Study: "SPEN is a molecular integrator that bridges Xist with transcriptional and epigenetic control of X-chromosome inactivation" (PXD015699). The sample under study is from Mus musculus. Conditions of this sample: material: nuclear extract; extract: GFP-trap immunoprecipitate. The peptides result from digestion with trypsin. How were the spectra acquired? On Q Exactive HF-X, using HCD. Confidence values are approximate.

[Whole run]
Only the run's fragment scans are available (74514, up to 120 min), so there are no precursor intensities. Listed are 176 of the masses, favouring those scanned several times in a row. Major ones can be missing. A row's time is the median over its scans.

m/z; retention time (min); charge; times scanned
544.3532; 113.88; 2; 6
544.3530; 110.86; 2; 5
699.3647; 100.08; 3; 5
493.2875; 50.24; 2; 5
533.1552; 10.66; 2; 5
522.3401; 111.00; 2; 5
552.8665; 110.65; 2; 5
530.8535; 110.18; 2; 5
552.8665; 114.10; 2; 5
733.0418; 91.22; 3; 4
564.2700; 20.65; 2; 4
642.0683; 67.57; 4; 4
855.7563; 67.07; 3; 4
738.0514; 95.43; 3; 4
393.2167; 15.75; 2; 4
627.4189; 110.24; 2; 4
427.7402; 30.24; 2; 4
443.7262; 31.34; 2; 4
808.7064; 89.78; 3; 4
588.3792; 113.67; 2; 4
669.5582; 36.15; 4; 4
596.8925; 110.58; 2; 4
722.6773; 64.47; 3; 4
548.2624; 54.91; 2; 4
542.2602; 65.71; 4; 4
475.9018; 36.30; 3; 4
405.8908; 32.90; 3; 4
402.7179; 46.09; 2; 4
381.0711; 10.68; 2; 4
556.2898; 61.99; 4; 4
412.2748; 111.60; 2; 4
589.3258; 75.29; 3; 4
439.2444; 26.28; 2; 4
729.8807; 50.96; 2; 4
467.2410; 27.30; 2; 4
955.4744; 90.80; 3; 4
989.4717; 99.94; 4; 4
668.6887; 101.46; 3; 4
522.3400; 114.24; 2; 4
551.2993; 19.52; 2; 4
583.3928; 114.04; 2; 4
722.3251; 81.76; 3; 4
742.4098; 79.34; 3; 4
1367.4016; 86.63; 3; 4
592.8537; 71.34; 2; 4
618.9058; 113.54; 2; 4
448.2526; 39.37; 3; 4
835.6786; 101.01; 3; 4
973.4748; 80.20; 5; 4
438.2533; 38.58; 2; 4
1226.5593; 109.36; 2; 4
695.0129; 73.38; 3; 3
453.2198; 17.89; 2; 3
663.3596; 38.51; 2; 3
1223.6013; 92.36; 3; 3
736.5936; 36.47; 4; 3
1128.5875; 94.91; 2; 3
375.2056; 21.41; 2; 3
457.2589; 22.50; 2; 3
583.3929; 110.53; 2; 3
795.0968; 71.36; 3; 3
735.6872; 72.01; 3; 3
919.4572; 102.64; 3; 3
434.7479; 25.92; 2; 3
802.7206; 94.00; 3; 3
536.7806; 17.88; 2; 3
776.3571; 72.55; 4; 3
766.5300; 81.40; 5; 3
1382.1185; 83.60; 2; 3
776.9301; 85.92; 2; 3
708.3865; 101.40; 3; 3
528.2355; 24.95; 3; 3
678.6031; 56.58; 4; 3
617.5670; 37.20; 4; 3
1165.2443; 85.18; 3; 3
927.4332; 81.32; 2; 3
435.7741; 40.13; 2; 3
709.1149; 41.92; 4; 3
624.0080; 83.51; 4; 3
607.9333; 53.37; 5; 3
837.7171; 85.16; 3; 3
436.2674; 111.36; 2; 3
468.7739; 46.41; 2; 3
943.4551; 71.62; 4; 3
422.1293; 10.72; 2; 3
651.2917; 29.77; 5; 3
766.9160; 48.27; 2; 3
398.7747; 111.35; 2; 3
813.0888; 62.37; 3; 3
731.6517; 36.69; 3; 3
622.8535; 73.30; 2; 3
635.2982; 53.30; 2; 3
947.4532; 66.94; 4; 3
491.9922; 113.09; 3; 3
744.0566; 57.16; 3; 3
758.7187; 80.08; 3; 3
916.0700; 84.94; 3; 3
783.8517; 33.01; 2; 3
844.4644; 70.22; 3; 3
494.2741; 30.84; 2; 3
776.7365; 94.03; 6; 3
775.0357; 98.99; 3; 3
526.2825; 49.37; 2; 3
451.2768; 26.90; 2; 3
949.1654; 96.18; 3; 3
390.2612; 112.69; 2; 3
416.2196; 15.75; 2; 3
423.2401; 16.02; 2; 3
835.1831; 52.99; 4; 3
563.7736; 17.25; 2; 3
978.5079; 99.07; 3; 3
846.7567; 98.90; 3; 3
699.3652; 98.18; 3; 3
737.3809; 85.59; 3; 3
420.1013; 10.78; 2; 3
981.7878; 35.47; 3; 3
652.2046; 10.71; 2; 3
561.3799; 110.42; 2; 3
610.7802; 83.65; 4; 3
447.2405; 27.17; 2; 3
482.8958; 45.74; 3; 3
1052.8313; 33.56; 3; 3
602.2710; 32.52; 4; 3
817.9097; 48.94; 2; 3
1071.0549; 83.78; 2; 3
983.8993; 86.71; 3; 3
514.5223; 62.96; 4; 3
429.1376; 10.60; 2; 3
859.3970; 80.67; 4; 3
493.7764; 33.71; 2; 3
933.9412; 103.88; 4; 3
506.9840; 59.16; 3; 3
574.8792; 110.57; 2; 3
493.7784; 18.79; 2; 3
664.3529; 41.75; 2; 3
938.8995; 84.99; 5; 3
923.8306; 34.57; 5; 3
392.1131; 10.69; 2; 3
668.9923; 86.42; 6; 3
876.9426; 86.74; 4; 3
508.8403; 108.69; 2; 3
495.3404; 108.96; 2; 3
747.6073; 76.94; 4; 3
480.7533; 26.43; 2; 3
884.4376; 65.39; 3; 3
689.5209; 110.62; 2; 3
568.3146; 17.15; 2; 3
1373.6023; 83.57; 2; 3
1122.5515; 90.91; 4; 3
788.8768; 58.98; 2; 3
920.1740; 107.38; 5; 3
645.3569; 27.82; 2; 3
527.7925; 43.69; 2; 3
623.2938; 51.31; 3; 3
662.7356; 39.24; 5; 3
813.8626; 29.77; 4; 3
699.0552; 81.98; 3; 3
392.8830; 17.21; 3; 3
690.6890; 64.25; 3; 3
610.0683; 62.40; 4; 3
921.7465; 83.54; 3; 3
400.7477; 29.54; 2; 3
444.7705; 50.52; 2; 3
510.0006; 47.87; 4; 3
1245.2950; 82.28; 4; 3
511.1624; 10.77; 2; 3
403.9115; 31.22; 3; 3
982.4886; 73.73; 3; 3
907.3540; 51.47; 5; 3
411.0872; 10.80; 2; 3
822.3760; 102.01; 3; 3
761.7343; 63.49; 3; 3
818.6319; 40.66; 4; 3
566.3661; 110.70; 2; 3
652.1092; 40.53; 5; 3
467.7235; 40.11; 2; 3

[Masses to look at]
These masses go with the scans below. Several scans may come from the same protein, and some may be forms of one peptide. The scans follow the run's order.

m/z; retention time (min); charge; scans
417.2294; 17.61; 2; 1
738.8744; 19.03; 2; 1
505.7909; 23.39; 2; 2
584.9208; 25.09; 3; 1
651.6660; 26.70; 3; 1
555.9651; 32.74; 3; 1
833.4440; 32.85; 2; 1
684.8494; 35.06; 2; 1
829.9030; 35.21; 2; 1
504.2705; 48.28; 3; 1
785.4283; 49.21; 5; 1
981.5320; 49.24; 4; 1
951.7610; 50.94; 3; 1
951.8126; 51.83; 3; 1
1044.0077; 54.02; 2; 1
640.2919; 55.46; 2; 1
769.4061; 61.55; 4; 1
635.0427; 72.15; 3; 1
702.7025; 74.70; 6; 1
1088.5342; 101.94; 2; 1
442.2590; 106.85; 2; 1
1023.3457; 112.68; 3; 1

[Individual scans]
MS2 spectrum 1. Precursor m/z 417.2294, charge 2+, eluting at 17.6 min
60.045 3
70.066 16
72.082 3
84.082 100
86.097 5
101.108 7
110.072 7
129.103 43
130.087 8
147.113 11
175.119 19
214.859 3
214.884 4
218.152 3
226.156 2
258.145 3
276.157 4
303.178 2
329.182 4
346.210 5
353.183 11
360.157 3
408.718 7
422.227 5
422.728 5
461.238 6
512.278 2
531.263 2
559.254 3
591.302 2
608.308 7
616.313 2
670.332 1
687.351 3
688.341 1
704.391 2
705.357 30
Best match: KPFDQAK - confident
Assignments: imm P (70.066) | imm K-NH3 (84.082) | a1 (101.108) | y1-H2O (129.103) | y1-NH3 (130.087) | y1 (147.113) | y2 (218.152) | b2 (226.156) | y3-NH3 (329.182) | y3 (346.210) | y6++ (353.183) | int(PFD) (360.157) | parent-NH3++ (408.718) | y4 (461.238) | int(PFDQA) (559.254) | y5 (608.308) | b5 (616.313) | b6-NH3 (670.332) | b6 (687.351) | y6-NH3 (688.341) | y6 (705.357)

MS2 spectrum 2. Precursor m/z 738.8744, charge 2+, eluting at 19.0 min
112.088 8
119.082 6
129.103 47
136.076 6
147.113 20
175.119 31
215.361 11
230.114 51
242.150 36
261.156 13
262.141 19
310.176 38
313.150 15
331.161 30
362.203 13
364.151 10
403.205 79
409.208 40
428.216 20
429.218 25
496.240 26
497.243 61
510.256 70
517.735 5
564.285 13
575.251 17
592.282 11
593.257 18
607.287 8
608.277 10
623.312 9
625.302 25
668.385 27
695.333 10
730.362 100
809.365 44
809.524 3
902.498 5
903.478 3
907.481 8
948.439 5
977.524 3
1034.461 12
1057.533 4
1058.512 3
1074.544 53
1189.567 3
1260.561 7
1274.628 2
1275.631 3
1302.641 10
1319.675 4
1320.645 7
Best match: LNGNLRPHGDNNR - fairly confident
Assignments: imm R-NH3 (112.088) | y1 (175.119) | y3 (403.205) | y5 (575.251) | b6 (668.385) | parent-NH3++ (730.362) | y7 (809.365) | b8 (902.498) | y8-NH3 (948.439) | b10 (1074.544) | a12 (1274.628) | a12 iso1 (1275.631) | b12 (1302.641)

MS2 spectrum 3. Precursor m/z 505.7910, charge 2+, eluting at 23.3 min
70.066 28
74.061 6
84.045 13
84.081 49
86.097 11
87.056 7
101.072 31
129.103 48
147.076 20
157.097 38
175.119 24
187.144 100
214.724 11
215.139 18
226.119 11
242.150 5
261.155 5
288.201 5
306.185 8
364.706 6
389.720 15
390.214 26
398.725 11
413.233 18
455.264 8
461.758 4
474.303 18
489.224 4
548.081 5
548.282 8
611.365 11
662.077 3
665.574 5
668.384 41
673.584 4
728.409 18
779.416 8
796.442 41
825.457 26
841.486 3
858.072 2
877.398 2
Best match: TLQGHSVIR - confident
Assignments: a1 (74.061) | imm Q-NH3 (84.045) | imm L/I (86.097) | imm Q (101.072) | y1 (175.119) | a2 (187.144) | b2 (215.139) | int(LQ) (242.150) | y2 (288.201) | y5++ (306.185) | y7-H2O++ (389.720) | y7-NH3++ (390.214) | y7++ (398.725) | y8++ (455.264) | y4 (474.303) | y5 (611.365) | y6 (668.384) | y7-NH3 (779.416) | y7 (796.442)

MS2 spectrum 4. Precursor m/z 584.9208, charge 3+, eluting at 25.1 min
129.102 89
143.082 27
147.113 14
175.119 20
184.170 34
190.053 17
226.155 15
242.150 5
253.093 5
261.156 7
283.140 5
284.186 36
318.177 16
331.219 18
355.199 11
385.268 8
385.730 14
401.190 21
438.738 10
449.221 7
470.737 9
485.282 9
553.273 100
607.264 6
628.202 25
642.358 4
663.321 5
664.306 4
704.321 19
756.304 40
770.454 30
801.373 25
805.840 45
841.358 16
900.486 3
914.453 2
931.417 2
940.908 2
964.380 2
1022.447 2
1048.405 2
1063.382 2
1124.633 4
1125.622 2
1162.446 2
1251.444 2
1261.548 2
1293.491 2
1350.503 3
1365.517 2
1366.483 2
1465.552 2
Best match: AAVSCRPSTSE[Dehydrated]CNM[Oxidation]GNK - doubtful or AAVS[Dehydrated]CRPSTSECNM[Oxidation]GNK - doubtful or AAVSCRPS[Dehydrated]TSECNM[Oxidation]GNK - doubtful or AAVSCRPSTS[Dehydrated]ECNM[Oxidation]GNK - doubtful
The peaks do not settle the modification site.
Assignments for the leading candidate: y1-H2O (129.102) | b2 (143.082) | y1 (147.113) | b3 (242.150) | y2 (261.156) | y3 (318.177) | y14++ (756.304) | y15++ (805.840) | y16++ (841.358)

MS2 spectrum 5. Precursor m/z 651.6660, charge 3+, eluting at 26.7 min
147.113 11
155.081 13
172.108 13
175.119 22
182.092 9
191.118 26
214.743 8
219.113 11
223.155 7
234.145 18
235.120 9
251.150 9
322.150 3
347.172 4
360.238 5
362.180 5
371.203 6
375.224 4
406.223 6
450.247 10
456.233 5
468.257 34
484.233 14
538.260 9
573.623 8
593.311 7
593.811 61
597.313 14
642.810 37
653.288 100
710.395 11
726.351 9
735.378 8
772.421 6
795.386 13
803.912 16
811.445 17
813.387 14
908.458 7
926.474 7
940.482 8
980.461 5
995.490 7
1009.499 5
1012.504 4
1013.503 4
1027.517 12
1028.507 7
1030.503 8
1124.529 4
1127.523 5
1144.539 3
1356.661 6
Best match: unidentified

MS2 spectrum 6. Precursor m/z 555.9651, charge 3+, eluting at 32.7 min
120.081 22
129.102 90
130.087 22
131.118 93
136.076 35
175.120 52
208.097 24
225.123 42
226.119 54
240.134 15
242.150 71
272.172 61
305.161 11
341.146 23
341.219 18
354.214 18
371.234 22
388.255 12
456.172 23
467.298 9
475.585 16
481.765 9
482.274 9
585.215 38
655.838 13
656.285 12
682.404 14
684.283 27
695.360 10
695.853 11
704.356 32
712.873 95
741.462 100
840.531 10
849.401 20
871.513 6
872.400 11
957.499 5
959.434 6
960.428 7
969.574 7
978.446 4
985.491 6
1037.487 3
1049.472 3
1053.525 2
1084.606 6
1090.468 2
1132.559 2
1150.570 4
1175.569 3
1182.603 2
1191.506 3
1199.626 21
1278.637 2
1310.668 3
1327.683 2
Best match: LQPQDDEVPQKLQK - confident
Assignments: y1-H2O (129.102) | y1-NH3 (130.087) | b2-NH3 (225.123) | b2 (242.150) | int(PQD) (341.146) | int(PQK) (354.214) | y6++ (371.234) | y3 (388.255) | int(PQDD) (456.172) | int(PQKL) (467.298) | y12+++ (475.585) | int(PQDDE) (585.215) | y11-NH3++ (655.838) | int(PQDDEV) (684.283) | y12-NH3++ (704.356) | y12++ (712.873) | y6 (741.462) | y7 (840.531) | y8 (969.574) | y9 (1084.606) | y10-NH3 (1182.603) | y10 (1199.626) | b11 (1278.637) | y11-NH3 (1310.668) | y11 (1327.683)

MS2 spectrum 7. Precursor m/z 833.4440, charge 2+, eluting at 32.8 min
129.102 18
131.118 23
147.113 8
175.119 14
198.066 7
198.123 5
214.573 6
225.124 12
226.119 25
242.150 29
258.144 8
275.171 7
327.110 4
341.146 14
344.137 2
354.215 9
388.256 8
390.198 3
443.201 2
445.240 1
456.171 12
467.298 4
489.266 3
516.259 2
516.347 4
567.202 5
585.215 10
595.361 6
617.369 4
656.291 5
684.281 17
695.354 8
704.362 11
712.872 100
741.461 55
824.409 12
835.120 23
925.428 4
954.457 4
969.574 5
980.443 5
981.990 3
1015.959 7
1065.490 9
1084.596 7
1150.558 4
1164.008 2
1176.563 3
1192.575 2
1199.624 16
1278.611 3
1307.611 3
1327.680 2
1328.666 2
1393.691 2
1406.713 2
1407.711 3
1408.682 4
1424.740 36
The same neutral mass as scan 6, at another charge and at about the same time. Recurring here: scan 6's b2, y3, y6, y8, y9, y10, y11 and y12++.
Best match: LQPQDDEVPQKLQK - confident
Assignments: y1-H2O (129.102) | y1 (147.113) | int(QP-CO) (198.123) | b2-NH3 (225.124) | int(QP) (226.119) | b2 (242.150) | y2-NH3 (258.144) | y2 (275.171) | int(PQD) (341.146) | int(PQK) (354.215) | y3 (388.256) | int(PQDD) (456.171) | int(PQKL) (467.298) | y4 (516.347) | int(PQDDE) (585.215) | int(PQDDEV) (684.281) | y12-NH3++ (704.362) | y12++ (712.872) | y6 (741.461) | b8 (925.428) | y8 (969.574) | y9 (1084.596) | y10 (1199.624) | y11 (1327.680) | y12-H2O (1406.713) | y12-NH3 (1407.711) | y12 (1424.740)

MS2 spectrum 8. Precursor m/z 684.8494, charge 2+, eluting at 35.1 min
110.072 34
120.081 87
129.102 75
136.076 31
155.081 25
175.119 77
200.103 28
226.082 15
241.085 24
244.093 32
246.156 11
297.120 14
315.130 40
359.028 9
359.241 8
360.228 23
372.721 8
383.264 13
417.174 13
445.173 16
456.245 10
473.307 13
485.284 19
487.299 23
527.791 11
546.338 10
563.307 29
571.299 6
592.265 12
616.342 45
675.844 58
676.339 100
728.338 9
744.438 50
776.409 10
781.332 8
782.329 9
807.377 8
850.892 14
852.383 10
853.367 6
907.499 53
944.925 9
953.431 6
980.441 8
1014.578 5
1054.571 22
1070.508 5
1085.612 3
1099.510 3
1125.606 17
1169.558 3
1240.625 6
Best match: QDAFYKEQLAR - confident
Assignments: imm F (120.081) | imm Y (136.076) | y1 (175.119) | b2-H2O (226.082) | b2 (244.093) | y2 (246.156) | b3-H2O (297.120) | b3 (315.130) | y3 (359.241) | y6++ (372.721) | b4-NH3 (445.173) | y4 (487.299) | y8++ (527.791) | y9++ (563.307) | y5 (616.342) | parent-H2O++ (675.844) | parent-NH3++ (676.339) | y6 (744.438) | y7 (907.499) | y8 (1054.571) | y9 (1125.606) | y10 (1240.625)

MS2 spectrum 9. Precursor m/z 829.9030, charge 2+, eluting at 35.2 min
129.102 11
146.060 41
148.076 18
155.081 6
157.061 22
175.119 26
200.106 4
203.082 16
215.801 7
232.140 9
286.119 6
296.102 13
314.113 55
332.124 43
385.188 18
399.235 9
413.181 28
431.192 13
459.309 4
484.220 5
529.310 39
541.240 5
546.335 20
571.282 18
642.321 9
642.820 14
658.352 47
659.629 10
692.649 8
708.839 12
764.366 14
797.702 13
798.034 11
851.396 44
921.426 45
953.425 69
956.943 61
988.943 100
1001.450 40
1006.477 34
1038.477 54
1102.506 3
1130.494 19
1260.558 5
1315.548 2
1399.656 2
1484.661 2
Best match: LERGDVSEDEPSLGR - confident
Assignments: y1 (175.119) | y2 (232.140) | b3 (399.235) | y5 (529.310) | b5 (571.282) | y6 (658.352) | y13++ (708.839) | b9 (1001.450) | a10 (1102.506) | b10 (1130.494) | y12 (1260.558) | y13-NH3 (1399.656)

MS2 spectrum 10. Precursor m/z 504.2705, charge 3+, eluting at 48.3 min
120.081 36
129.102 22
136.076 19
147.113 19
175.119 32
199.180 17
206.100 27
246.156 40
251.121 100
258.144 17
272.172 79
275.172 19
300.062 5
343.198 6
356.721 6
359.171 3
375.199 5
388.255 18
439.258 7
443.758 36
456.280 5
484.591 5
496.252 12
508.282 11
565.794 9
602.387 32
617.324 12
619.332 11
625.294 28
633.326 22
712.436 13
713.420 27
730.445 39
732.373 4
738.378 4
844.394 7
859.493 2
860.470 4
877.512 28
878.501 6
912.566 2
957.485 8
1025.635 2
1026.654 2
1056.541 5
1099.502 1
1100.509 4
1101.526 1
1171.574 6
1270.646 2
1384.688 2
Best match: [Gln->pyro-Glu]-QLRDELRLEEAR - confident
Assignments: y1 (175.119) | y2 (246.156) | y3 (375.199) | y7++ (443.758) | b4 (496.252) | y8++ (508.282) | y9++ (565.794) | y5 (617.324) | b5 (625.294) | b10++ (633.326) | b6 (738.378)
Probably mixed in: MFQTLIQK, 2+, precursor 504.78. Ions: y1 (147.113) | y2 (275.172) | y3 (388.255) | y5 (602.387) | y6 (730.445) | y7 (877.512)

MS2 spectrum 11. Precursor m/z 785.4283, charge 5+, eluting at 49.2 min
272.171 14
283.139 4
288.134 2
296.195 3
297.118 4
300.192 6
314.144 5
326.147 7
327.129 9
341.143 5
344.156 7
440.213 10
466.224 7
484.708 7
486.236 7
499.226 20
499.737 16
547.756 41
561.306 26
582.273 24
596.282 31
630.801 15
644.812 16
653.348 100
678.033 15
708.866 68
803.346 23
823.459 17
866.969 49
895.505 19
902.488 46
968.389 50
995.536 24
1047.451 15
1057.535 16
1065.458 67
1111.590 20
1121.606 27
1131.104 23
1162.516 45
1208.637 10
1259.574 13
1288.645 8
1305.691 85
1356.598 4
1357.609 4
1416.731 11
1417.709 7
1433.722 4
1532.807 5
Best match: QSQLQKENVVQKTPVVQNAASIVQPSPAHVGQQGLSK - fairly confident
Assignments: int(PVV) (296.195) | int(SIV) (300.192) | int(QNA) (314.144) | b3-H2O (326.147) | b3-NH3 (327.129) | b3 (344.156) | b4-NH3 (440.213) | y11++ (561.306) | y13++ (653.348) | y14-NH3++ (708.866) | y16++ (823.459) | y17++ (866.969) | y18++ (902.488) | y11 (1121.606) | b21-NH3++ (1131.104) | y12 (1208.637) | y13 (1305.691) | y14-NH3 (1416.731) | y15 (1532.807)

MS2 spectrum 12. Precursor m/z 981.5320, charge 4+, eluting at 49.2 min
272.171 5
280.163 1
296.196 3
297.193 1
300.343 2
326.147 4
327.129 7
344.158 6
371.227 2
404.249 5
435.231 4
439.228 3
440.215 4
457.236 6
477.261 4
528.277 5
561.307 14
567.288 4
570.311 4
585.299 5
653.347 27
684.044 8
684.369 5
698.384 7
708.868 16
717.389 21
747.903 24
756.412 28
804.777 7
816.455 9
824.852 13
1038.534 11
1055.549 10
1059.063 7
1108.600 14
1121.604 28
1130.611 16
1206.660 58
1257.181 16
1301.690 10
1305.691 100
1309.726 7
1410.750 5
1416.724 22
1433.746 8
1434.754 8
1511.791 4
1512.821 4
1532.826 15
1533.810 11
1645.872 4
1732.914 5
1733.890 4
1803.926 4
Same neutral mass as scan 11, in a different charge state and at about the same time. Shared peaks include scan 11's b3, y11, y11++, y13, y13++ and y15.
Best match: QSQLQKENVVQKTPVVQNAASIVQPSPAHVGQQGLSK - confident
Assignments: int(PVV) (296.196) | b3-H2O (326.147) | b3-NH3 (327.129) | b3 (344.158) | int(ASIV) (371.227) | y4 (404.249) | b4-H2O (439.228) | b4-NH3 (440.215) | b4 (457.236) | y9++ (477.261) | b9++ (528.277) | y11++ (561.307) | b5-H2O (567.288) | b5 (585.299) | y13++ (653.347) | y14-NH3++ (708.868) | y7 (717.389) | b13-NH3++ (747.903) | b13++ (756.412) | y24+++ (804.777) | y8 (816.455) | b9-NH3 (1038.534) | b9 (1055.549) | y21++ (1059.063) | y22++ (1108.600) | y11 (1121.604) | b21-H2O++ (1130.611) | y24++ (1206.660) | y25++ (1257.181) | y13 (1305.691) | b24++ (1309.726) | b12 (1410.750) | y14-NH3 (1416.724) | y14 (1433.746) | y14 iso1 (1434.754) | b13 (1511.791) | y15 (1532.826) | y16 (1645.872) | y17 (1732.914)

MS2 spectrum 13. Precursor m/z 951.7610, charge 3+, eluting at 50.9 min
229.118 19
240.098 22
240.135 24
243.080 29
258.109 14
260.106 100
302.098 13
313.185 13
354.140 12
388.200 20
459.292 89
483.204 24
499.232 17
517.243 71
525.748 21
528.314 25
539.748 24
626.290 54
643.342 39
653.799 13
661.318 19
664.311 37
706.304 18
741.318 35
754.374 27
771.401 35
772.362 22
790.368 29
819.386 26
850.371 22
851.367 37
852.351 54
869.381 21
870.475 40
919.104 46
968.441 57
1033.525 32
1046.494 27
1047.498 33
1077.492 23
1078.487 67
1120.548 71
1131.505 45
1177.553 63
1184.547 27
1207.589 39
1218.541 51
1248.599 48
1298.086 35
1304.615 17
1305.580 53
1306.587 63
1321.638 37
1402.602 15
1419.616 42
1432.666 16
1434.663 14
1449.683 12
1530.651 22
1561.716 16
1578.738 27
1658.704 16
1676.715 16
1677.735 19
Best match: not identified

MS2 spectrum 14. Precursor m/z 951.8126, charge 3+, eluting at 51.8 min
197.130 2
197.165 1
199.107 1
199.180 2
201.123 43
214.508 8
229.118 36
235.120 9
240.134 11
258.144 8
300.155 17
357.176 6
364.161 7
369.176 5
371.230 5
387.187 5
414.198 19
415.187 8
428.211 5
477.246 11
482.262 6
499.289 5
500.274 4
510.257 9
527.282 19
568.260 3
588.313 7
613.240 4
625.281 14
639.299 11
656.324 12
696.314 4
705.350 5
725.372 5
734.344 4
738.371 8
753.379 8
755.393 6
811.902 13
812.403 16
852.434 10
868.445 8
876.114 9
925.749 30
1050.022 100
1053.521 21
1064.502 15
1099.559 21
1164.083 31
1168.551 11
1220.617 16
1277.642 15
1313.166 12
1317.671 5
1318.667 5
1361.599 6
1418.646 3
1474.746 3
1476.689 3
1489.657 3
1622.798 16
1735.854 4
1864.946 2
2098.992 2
Best match: DLANLEVPHELPTKQDGSGVKGYEEK - confident
Assignments: int(VP) (197.130) | int(PT) (199.107) | a2 (201.123) | b2 (229.118) | int(PH) (235.120) | y2-H2O (258.144) | b3 (300.155) | int(NLE) (357.176) | int(PHE) (364.161) | y3-H2O (387.187) | b4 (414.198) | int(ANLE) (428.211) | int(PHEL) (477.246) | a5 (499.289) | b5-NH3 (510.257) | b5 (527.282) | y4 (568.260) | y5 (625.281) | b6-NH3 (639.299) | b6 (656.324) | b7-NH3 (738.371) | y6 (753.379) | b7 (755.393) | y15++ (811.902) | y15++ iso1 (812.403) | y16++ (868.445) | y19++ (1050.022) | y10 (1053.521) | y20++ (1099.559) | y21++ (1164.083) | y11 (1168.551) | y22++ (1220.617) | y23++ (1277.642) | y24++ (1313.166) | y15 (1622.798)

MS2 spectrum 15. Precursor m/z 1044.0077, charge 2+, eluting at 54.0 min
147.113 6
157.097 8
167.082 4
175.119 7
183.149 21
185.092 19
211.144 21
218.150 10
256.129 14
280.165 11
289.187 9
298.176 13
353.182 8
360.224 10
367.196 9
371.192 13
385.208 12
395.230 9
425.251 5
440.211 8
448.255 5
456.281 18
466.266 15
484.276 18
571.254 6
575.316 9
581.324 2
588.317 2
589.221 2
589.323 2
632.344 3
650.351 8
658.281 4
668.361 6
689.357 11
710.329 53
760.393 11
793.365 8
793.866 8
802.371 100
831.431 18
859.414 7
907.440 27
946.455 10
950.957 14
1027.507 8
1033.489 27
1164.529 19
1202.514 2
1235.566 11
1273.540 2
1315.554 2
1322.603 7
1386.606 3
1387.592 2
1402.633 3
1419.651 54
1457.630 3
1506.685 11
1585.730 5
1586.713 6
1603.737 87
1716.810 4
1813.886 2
Best match: VSSPLPSPSAMSDAANSQAAAK - confident
Assignments: y1 (147.113) | int(SP-CO) (157.097) | int(SP-H2O) (167.082) | int(PL-CO) (183.149) | int(SP) (185.092) | int(PL) (211.144) | y2 (218.150) | b3-H2O (256.129) | int(SPL-H2O) (280.165) | y3 (289.187) | int(SPL) (298.176) | b4-H2O (353.182) | y4 (360.224) | b4 (371.192) | int(SSPL) (385.208) | int(SPLP) (395.230) | int(PSPSA) (440.211) | a5 (456.281) | b5-H2O (466.266) | b5 (484.276) | int(PSPSAM) (571.254) | y6 (575.316) | b6 (581.324) | b7-H2O (650.351) | b7 (668.361) | y7 (689.357) | y15++ (710.329) | y8 (760.393) | y17-H2O++ (793.365) | y17-NH3++ (793.866) | y17++ (802.371) | y9 (831.431) | y19++ (907.440) | y10 (946.455) | y20++ (950.957) | y11 (1033.489) | y12 (1164.529) | y13 (1235.566) | y14 (1322.603) | y15-NH3 (1402.633) | y15 (1419.651) | y16 (1506.685) | y17-H2O (1585.730) | y17-NH3 (1586.713) | y17 (1603.737) | y18 (1716.810) | y19 (1813.886)

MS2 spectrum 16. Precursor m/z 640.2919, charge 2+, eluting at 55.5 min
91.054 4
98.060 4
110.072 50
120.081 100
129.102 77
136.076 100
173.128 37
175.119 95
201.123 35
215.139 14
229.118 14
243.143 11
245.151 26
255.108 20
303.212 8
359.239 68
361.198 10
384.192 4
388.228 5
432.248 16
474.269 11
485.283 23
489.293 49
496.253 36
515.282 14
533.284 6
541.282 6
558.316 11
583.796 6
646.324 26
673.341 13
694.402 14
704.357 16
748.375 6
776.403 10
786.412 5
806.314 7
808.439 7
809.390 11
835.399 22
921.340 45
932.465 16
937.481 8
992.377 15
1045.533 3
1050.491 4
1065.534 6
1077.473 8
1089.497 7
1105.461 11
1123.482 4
Best match: [Acetyl]-MDRMTEDALR - confident
Assignments: y1 (175.119) | y3 (359.239) | y4 (474.269) | y8++ (496.253) | y6 (704.357) | b6 (806.314) | y7 (835.399) | b7 (921.340) | b8 (992.377) | a9 (1077.473) | y9-NH3 (1089.497) | b9 (1105.461)

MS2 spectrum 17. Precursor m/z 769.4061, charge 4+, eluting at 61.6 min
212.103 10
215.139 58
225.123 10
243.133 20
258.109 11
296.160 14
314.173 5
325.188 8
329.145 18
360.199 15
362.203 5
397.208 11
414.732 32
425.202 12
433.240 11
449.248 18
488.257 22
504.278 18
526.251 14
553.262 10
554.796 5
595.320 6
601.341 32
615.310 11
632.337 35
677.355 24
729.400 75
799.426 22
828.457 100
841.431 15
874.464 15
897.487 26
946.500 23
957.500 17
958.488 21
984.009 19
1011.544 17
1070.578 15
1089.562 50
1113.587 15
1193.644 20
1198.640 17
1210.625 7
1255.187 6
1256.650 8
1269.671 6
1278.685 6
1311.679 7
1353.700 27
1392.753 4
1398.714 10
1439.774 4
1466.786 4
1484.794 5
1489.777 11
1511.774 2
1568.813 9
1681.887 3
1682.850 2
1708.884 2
Best match: SATNTTLPHMLMSQR[Methyl]VIAPNPAQLQGQR - doubtful
Assignments: y3 (360.199) | y8++ (449.248) | y4 (488.257) | y10++ (554.796) | int(PAQLQG) (595.320) | y5 (601.341) | y6 (729.400) | y8 (897.487) | b18++ (984.009) | b20++ (1089.562) | y21++ (1193.644)

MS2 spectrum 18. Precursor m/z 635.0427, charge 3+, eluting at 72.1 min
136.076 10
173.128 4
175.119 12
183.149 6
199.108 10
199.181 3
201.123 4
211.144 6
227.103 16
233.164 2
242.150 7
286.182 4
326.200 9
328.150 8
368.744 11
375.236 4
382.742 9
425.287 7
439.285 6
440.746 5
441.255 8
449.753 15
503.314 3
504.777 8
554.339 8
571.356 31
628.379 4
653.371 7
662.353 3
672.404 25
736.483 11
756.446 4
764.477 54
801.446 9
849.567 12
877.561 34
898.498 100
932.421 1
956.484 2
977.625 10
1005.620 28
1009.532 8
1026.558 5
Best match: GGGLRLPLLQPETPVSLR - confident
Assignments: int(SL-CO) (173.128) | y1 (175.119) | int(LP-CO) (183.149) | int(TP) (199.108) | int(SL) (201.123) | int(LP) (211.144) | int(PE) (227.103) | int(LQ) (242.150) | y5++ (286.182) | b7++ (326.200) | int(PET) (328.150) | y3 (375.236) | b8++ (382.742) | b9++ (439.285) | y8-H2O++ (440.746) | b5 (441.255) | y8++ (449.753) | b10++ (503.314) | y9-H2O++ (504.777) | b6 (554.339) | y5 (571.356) | y6 (672.404) | a8 (736.483) | b8 (764.477) | y7 (801.446) | a9 (849.567) | b9 (877.561) | y8 (898.498) | a10 (977.625) | b10 (1005.620) | y9-NH3 (1009.532) | y9 (1026.558)

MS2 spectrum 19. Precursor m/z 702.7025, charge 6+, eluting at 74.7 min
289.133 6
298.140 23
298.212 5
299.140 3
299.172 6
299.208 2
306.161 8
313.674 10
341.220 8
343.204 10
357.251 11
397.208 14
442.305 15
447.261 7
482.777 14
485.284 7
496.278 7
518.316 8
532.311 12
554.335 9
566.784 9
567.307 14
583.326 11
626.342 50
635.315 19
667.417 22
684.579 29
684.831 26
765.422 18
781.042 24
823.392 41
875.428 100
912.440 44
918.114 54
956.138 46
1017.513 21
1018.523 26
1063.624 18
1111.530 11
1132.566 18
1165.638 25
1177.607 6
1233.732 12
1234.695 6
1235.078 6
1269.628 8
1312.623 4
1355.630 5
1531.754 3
Best match: ISKLPQPEAVVALLQGVQTDREGPTAGWHNGPHTPWAPR - fairly confident
Assignments: int(PEA) (298.140) | int(ALL) (298.212) | int(LQG) (299.172) | y5++ (313.674) | int(AVVA) (341.220) | y3 (343.204) | int(PEAV) (397.208) | b4 (442.305) | b8++ (447.261) | b9++ (482.777) | int(PEAVV) (496.278) | b10++ (532.311) | y10++ (566.784) | y5 (626.342) | y11++ (635.315) | b6 (667.417) | y22+++ (823.392) | y24+++ (875.428) | y25+++ (918.114) | y9 (1018.523) | b10 (1063.624) | y20-NH3++ (1111.530) | y10 (1132.566) | b12 (1233.732) | y11 (1269.628) | y24++ (1312.623)

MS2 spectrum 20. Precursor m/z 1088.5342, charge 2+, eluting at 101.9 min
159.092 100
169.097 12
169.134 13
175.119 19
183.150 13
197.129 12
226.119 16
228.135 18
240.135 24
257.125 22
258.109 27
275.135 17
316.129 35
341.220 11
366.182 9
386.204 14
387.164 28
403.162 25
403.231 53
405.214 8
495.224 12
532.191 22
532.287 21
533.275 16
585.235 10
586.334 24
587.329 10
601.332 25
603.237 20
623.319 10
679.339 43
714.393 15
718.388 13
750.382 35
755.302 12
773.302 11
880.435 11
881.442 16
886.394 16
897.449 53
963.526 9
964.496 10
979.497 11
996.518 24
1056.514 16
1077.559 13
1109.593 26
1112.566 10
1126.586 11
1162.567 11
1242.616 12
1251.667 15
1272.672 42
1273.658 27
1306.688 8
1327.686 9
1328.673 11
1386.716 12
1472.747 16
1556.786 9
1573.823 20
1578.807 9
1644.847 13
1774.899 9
Best match: SEWEATSIYLVFAFEKQQ - confident
Assignments: imm W (159.092) | y2-H2O (257.125) | y2-NH3 (258.109) | y2 (275.135) | int(EW) (316.129) | int(FAF) (366.182) | y3-NH3 (386.204) | int(WEA) (387.164) | b3 (403.162) | y3 (403.231) | int(FEK) (405.214) | int(FAFE) (495.224) | int(FEKQ) (533.275) | b5-H2O (585.235) | b5 (603.237) | y5 (679.339) | y6 (750.382) | b7-H2O (773.302) | y7-NH3 (880.435) | b8-H2O (886.394) | y7 (897.449) | y8-NH3 (979.497) | y8 (996.518) | y9 (1109.593) | y10 (1272.672) | y13-NH3 (1556.786) | y13 (1573.823) | y14 (1644.847)

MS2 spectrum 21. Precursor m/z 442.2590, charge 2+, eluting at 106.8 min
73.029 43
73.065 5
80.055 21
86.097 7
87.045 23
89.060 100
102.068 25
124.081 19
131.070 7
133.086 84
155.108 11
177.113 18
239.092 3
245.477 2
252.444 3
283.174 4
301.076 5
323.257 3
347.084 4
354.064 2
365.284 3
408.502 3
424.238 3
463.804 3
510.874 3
Best match: none found

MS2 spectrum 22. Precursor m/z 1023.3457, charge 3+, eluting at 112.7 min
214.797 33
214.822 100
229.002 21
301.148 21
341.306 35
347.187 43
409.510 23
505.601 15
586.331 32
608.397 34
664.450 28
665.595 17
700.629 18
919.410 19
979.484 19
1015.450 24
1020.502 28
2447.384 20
Best match: no reliable match

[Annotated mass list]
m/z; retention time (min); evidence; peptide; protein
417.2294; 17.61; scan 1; KPFDQAK; Dmrtc1c2
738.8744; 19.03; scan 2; LNGNLRPHGDNNR; Gatad2b
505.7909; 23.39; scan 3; TLQGHSVIR; Gatad2b
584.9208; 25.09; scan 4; AAVSCRPSTSE[Dehydrated]CNM[Oxidation]GNK (only a guess); Dmrtc1c2, if the peptide is right
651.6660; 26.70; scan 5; no label; -
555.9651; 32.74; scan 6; LQPQDDEVPQKLQK; Rnmt
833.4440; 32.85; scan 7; LQPQDDEVPQKLQK; Rnmt
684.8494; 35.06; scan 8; QDAFYKEQLAR; Chchd3
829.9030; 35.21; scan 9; LERGDVSEDEPSLGR; Rnmt
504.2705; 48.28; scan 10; [Gln->pyro-Glu]-QLRDELRLEEAR; Gatad2b
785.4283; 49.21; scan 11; QSQLQKENVVQKTPVVQNAASIVQPSPAHVGQQGLSK; Gatad2b
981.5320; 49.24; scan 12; QSQLQKENVVQKTPVVQNAASIVQPSPAHVGQQGLSK; Gatad2b
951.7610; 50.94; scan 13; no label; -
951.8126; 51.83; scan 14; DLANLEVPHELPTKQDGSGVKGYEEK; Gatad2b
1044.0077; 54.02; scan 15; VSSPLPSPSAMSDAANSQAAAK; Gatad2b
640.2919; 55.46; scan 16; [Acetyl]-MDRMTEDALR; Gatad2b
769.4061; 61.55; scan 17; SATNTTLPHMLMSQR[Methyl]VIAPNPAQLQGQR (only a guess); Gatad2b, if the peptide is right
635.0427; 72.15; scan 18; GGGLRLPLLQPETPVSLR; Scrib
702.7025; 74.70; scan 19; ISKLPQPEAVVALLQGVQTDREGPTAGWHNGPHTPWAPR; Scrib
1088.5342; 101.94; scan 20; SEWEATSIYLVFAFEKQQ; Rnmt
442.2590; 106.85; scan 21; no label; -
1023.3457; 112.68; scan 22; no label; -

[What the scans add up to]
- Scans 2, 3, 10, 11, 12, 14, 15 and 16: 7 peptides of Transcriptional repressor p66-beta (Gatad2b, Q8VHR5). These scans cover residues 1-10, 53-91, 169-180, 189-225, 242-250 and 333-354 of its 594 residues. Scan 17 may belong here too.
- Scans 6, 7, 9 and 20: 3 peptides of mRNA cap guanine-N(7) methyltransferase (Rnmt, Q9D0L8). These scans cover residues 94-108, 116-129 and 448-465 of its 465 residues.
- Scans 18 and 19: 2 peptides of Protein scribble homolog (Scrib, Q80U72). These scans cover residues 615-653 and 827-844 of its 1665 residues.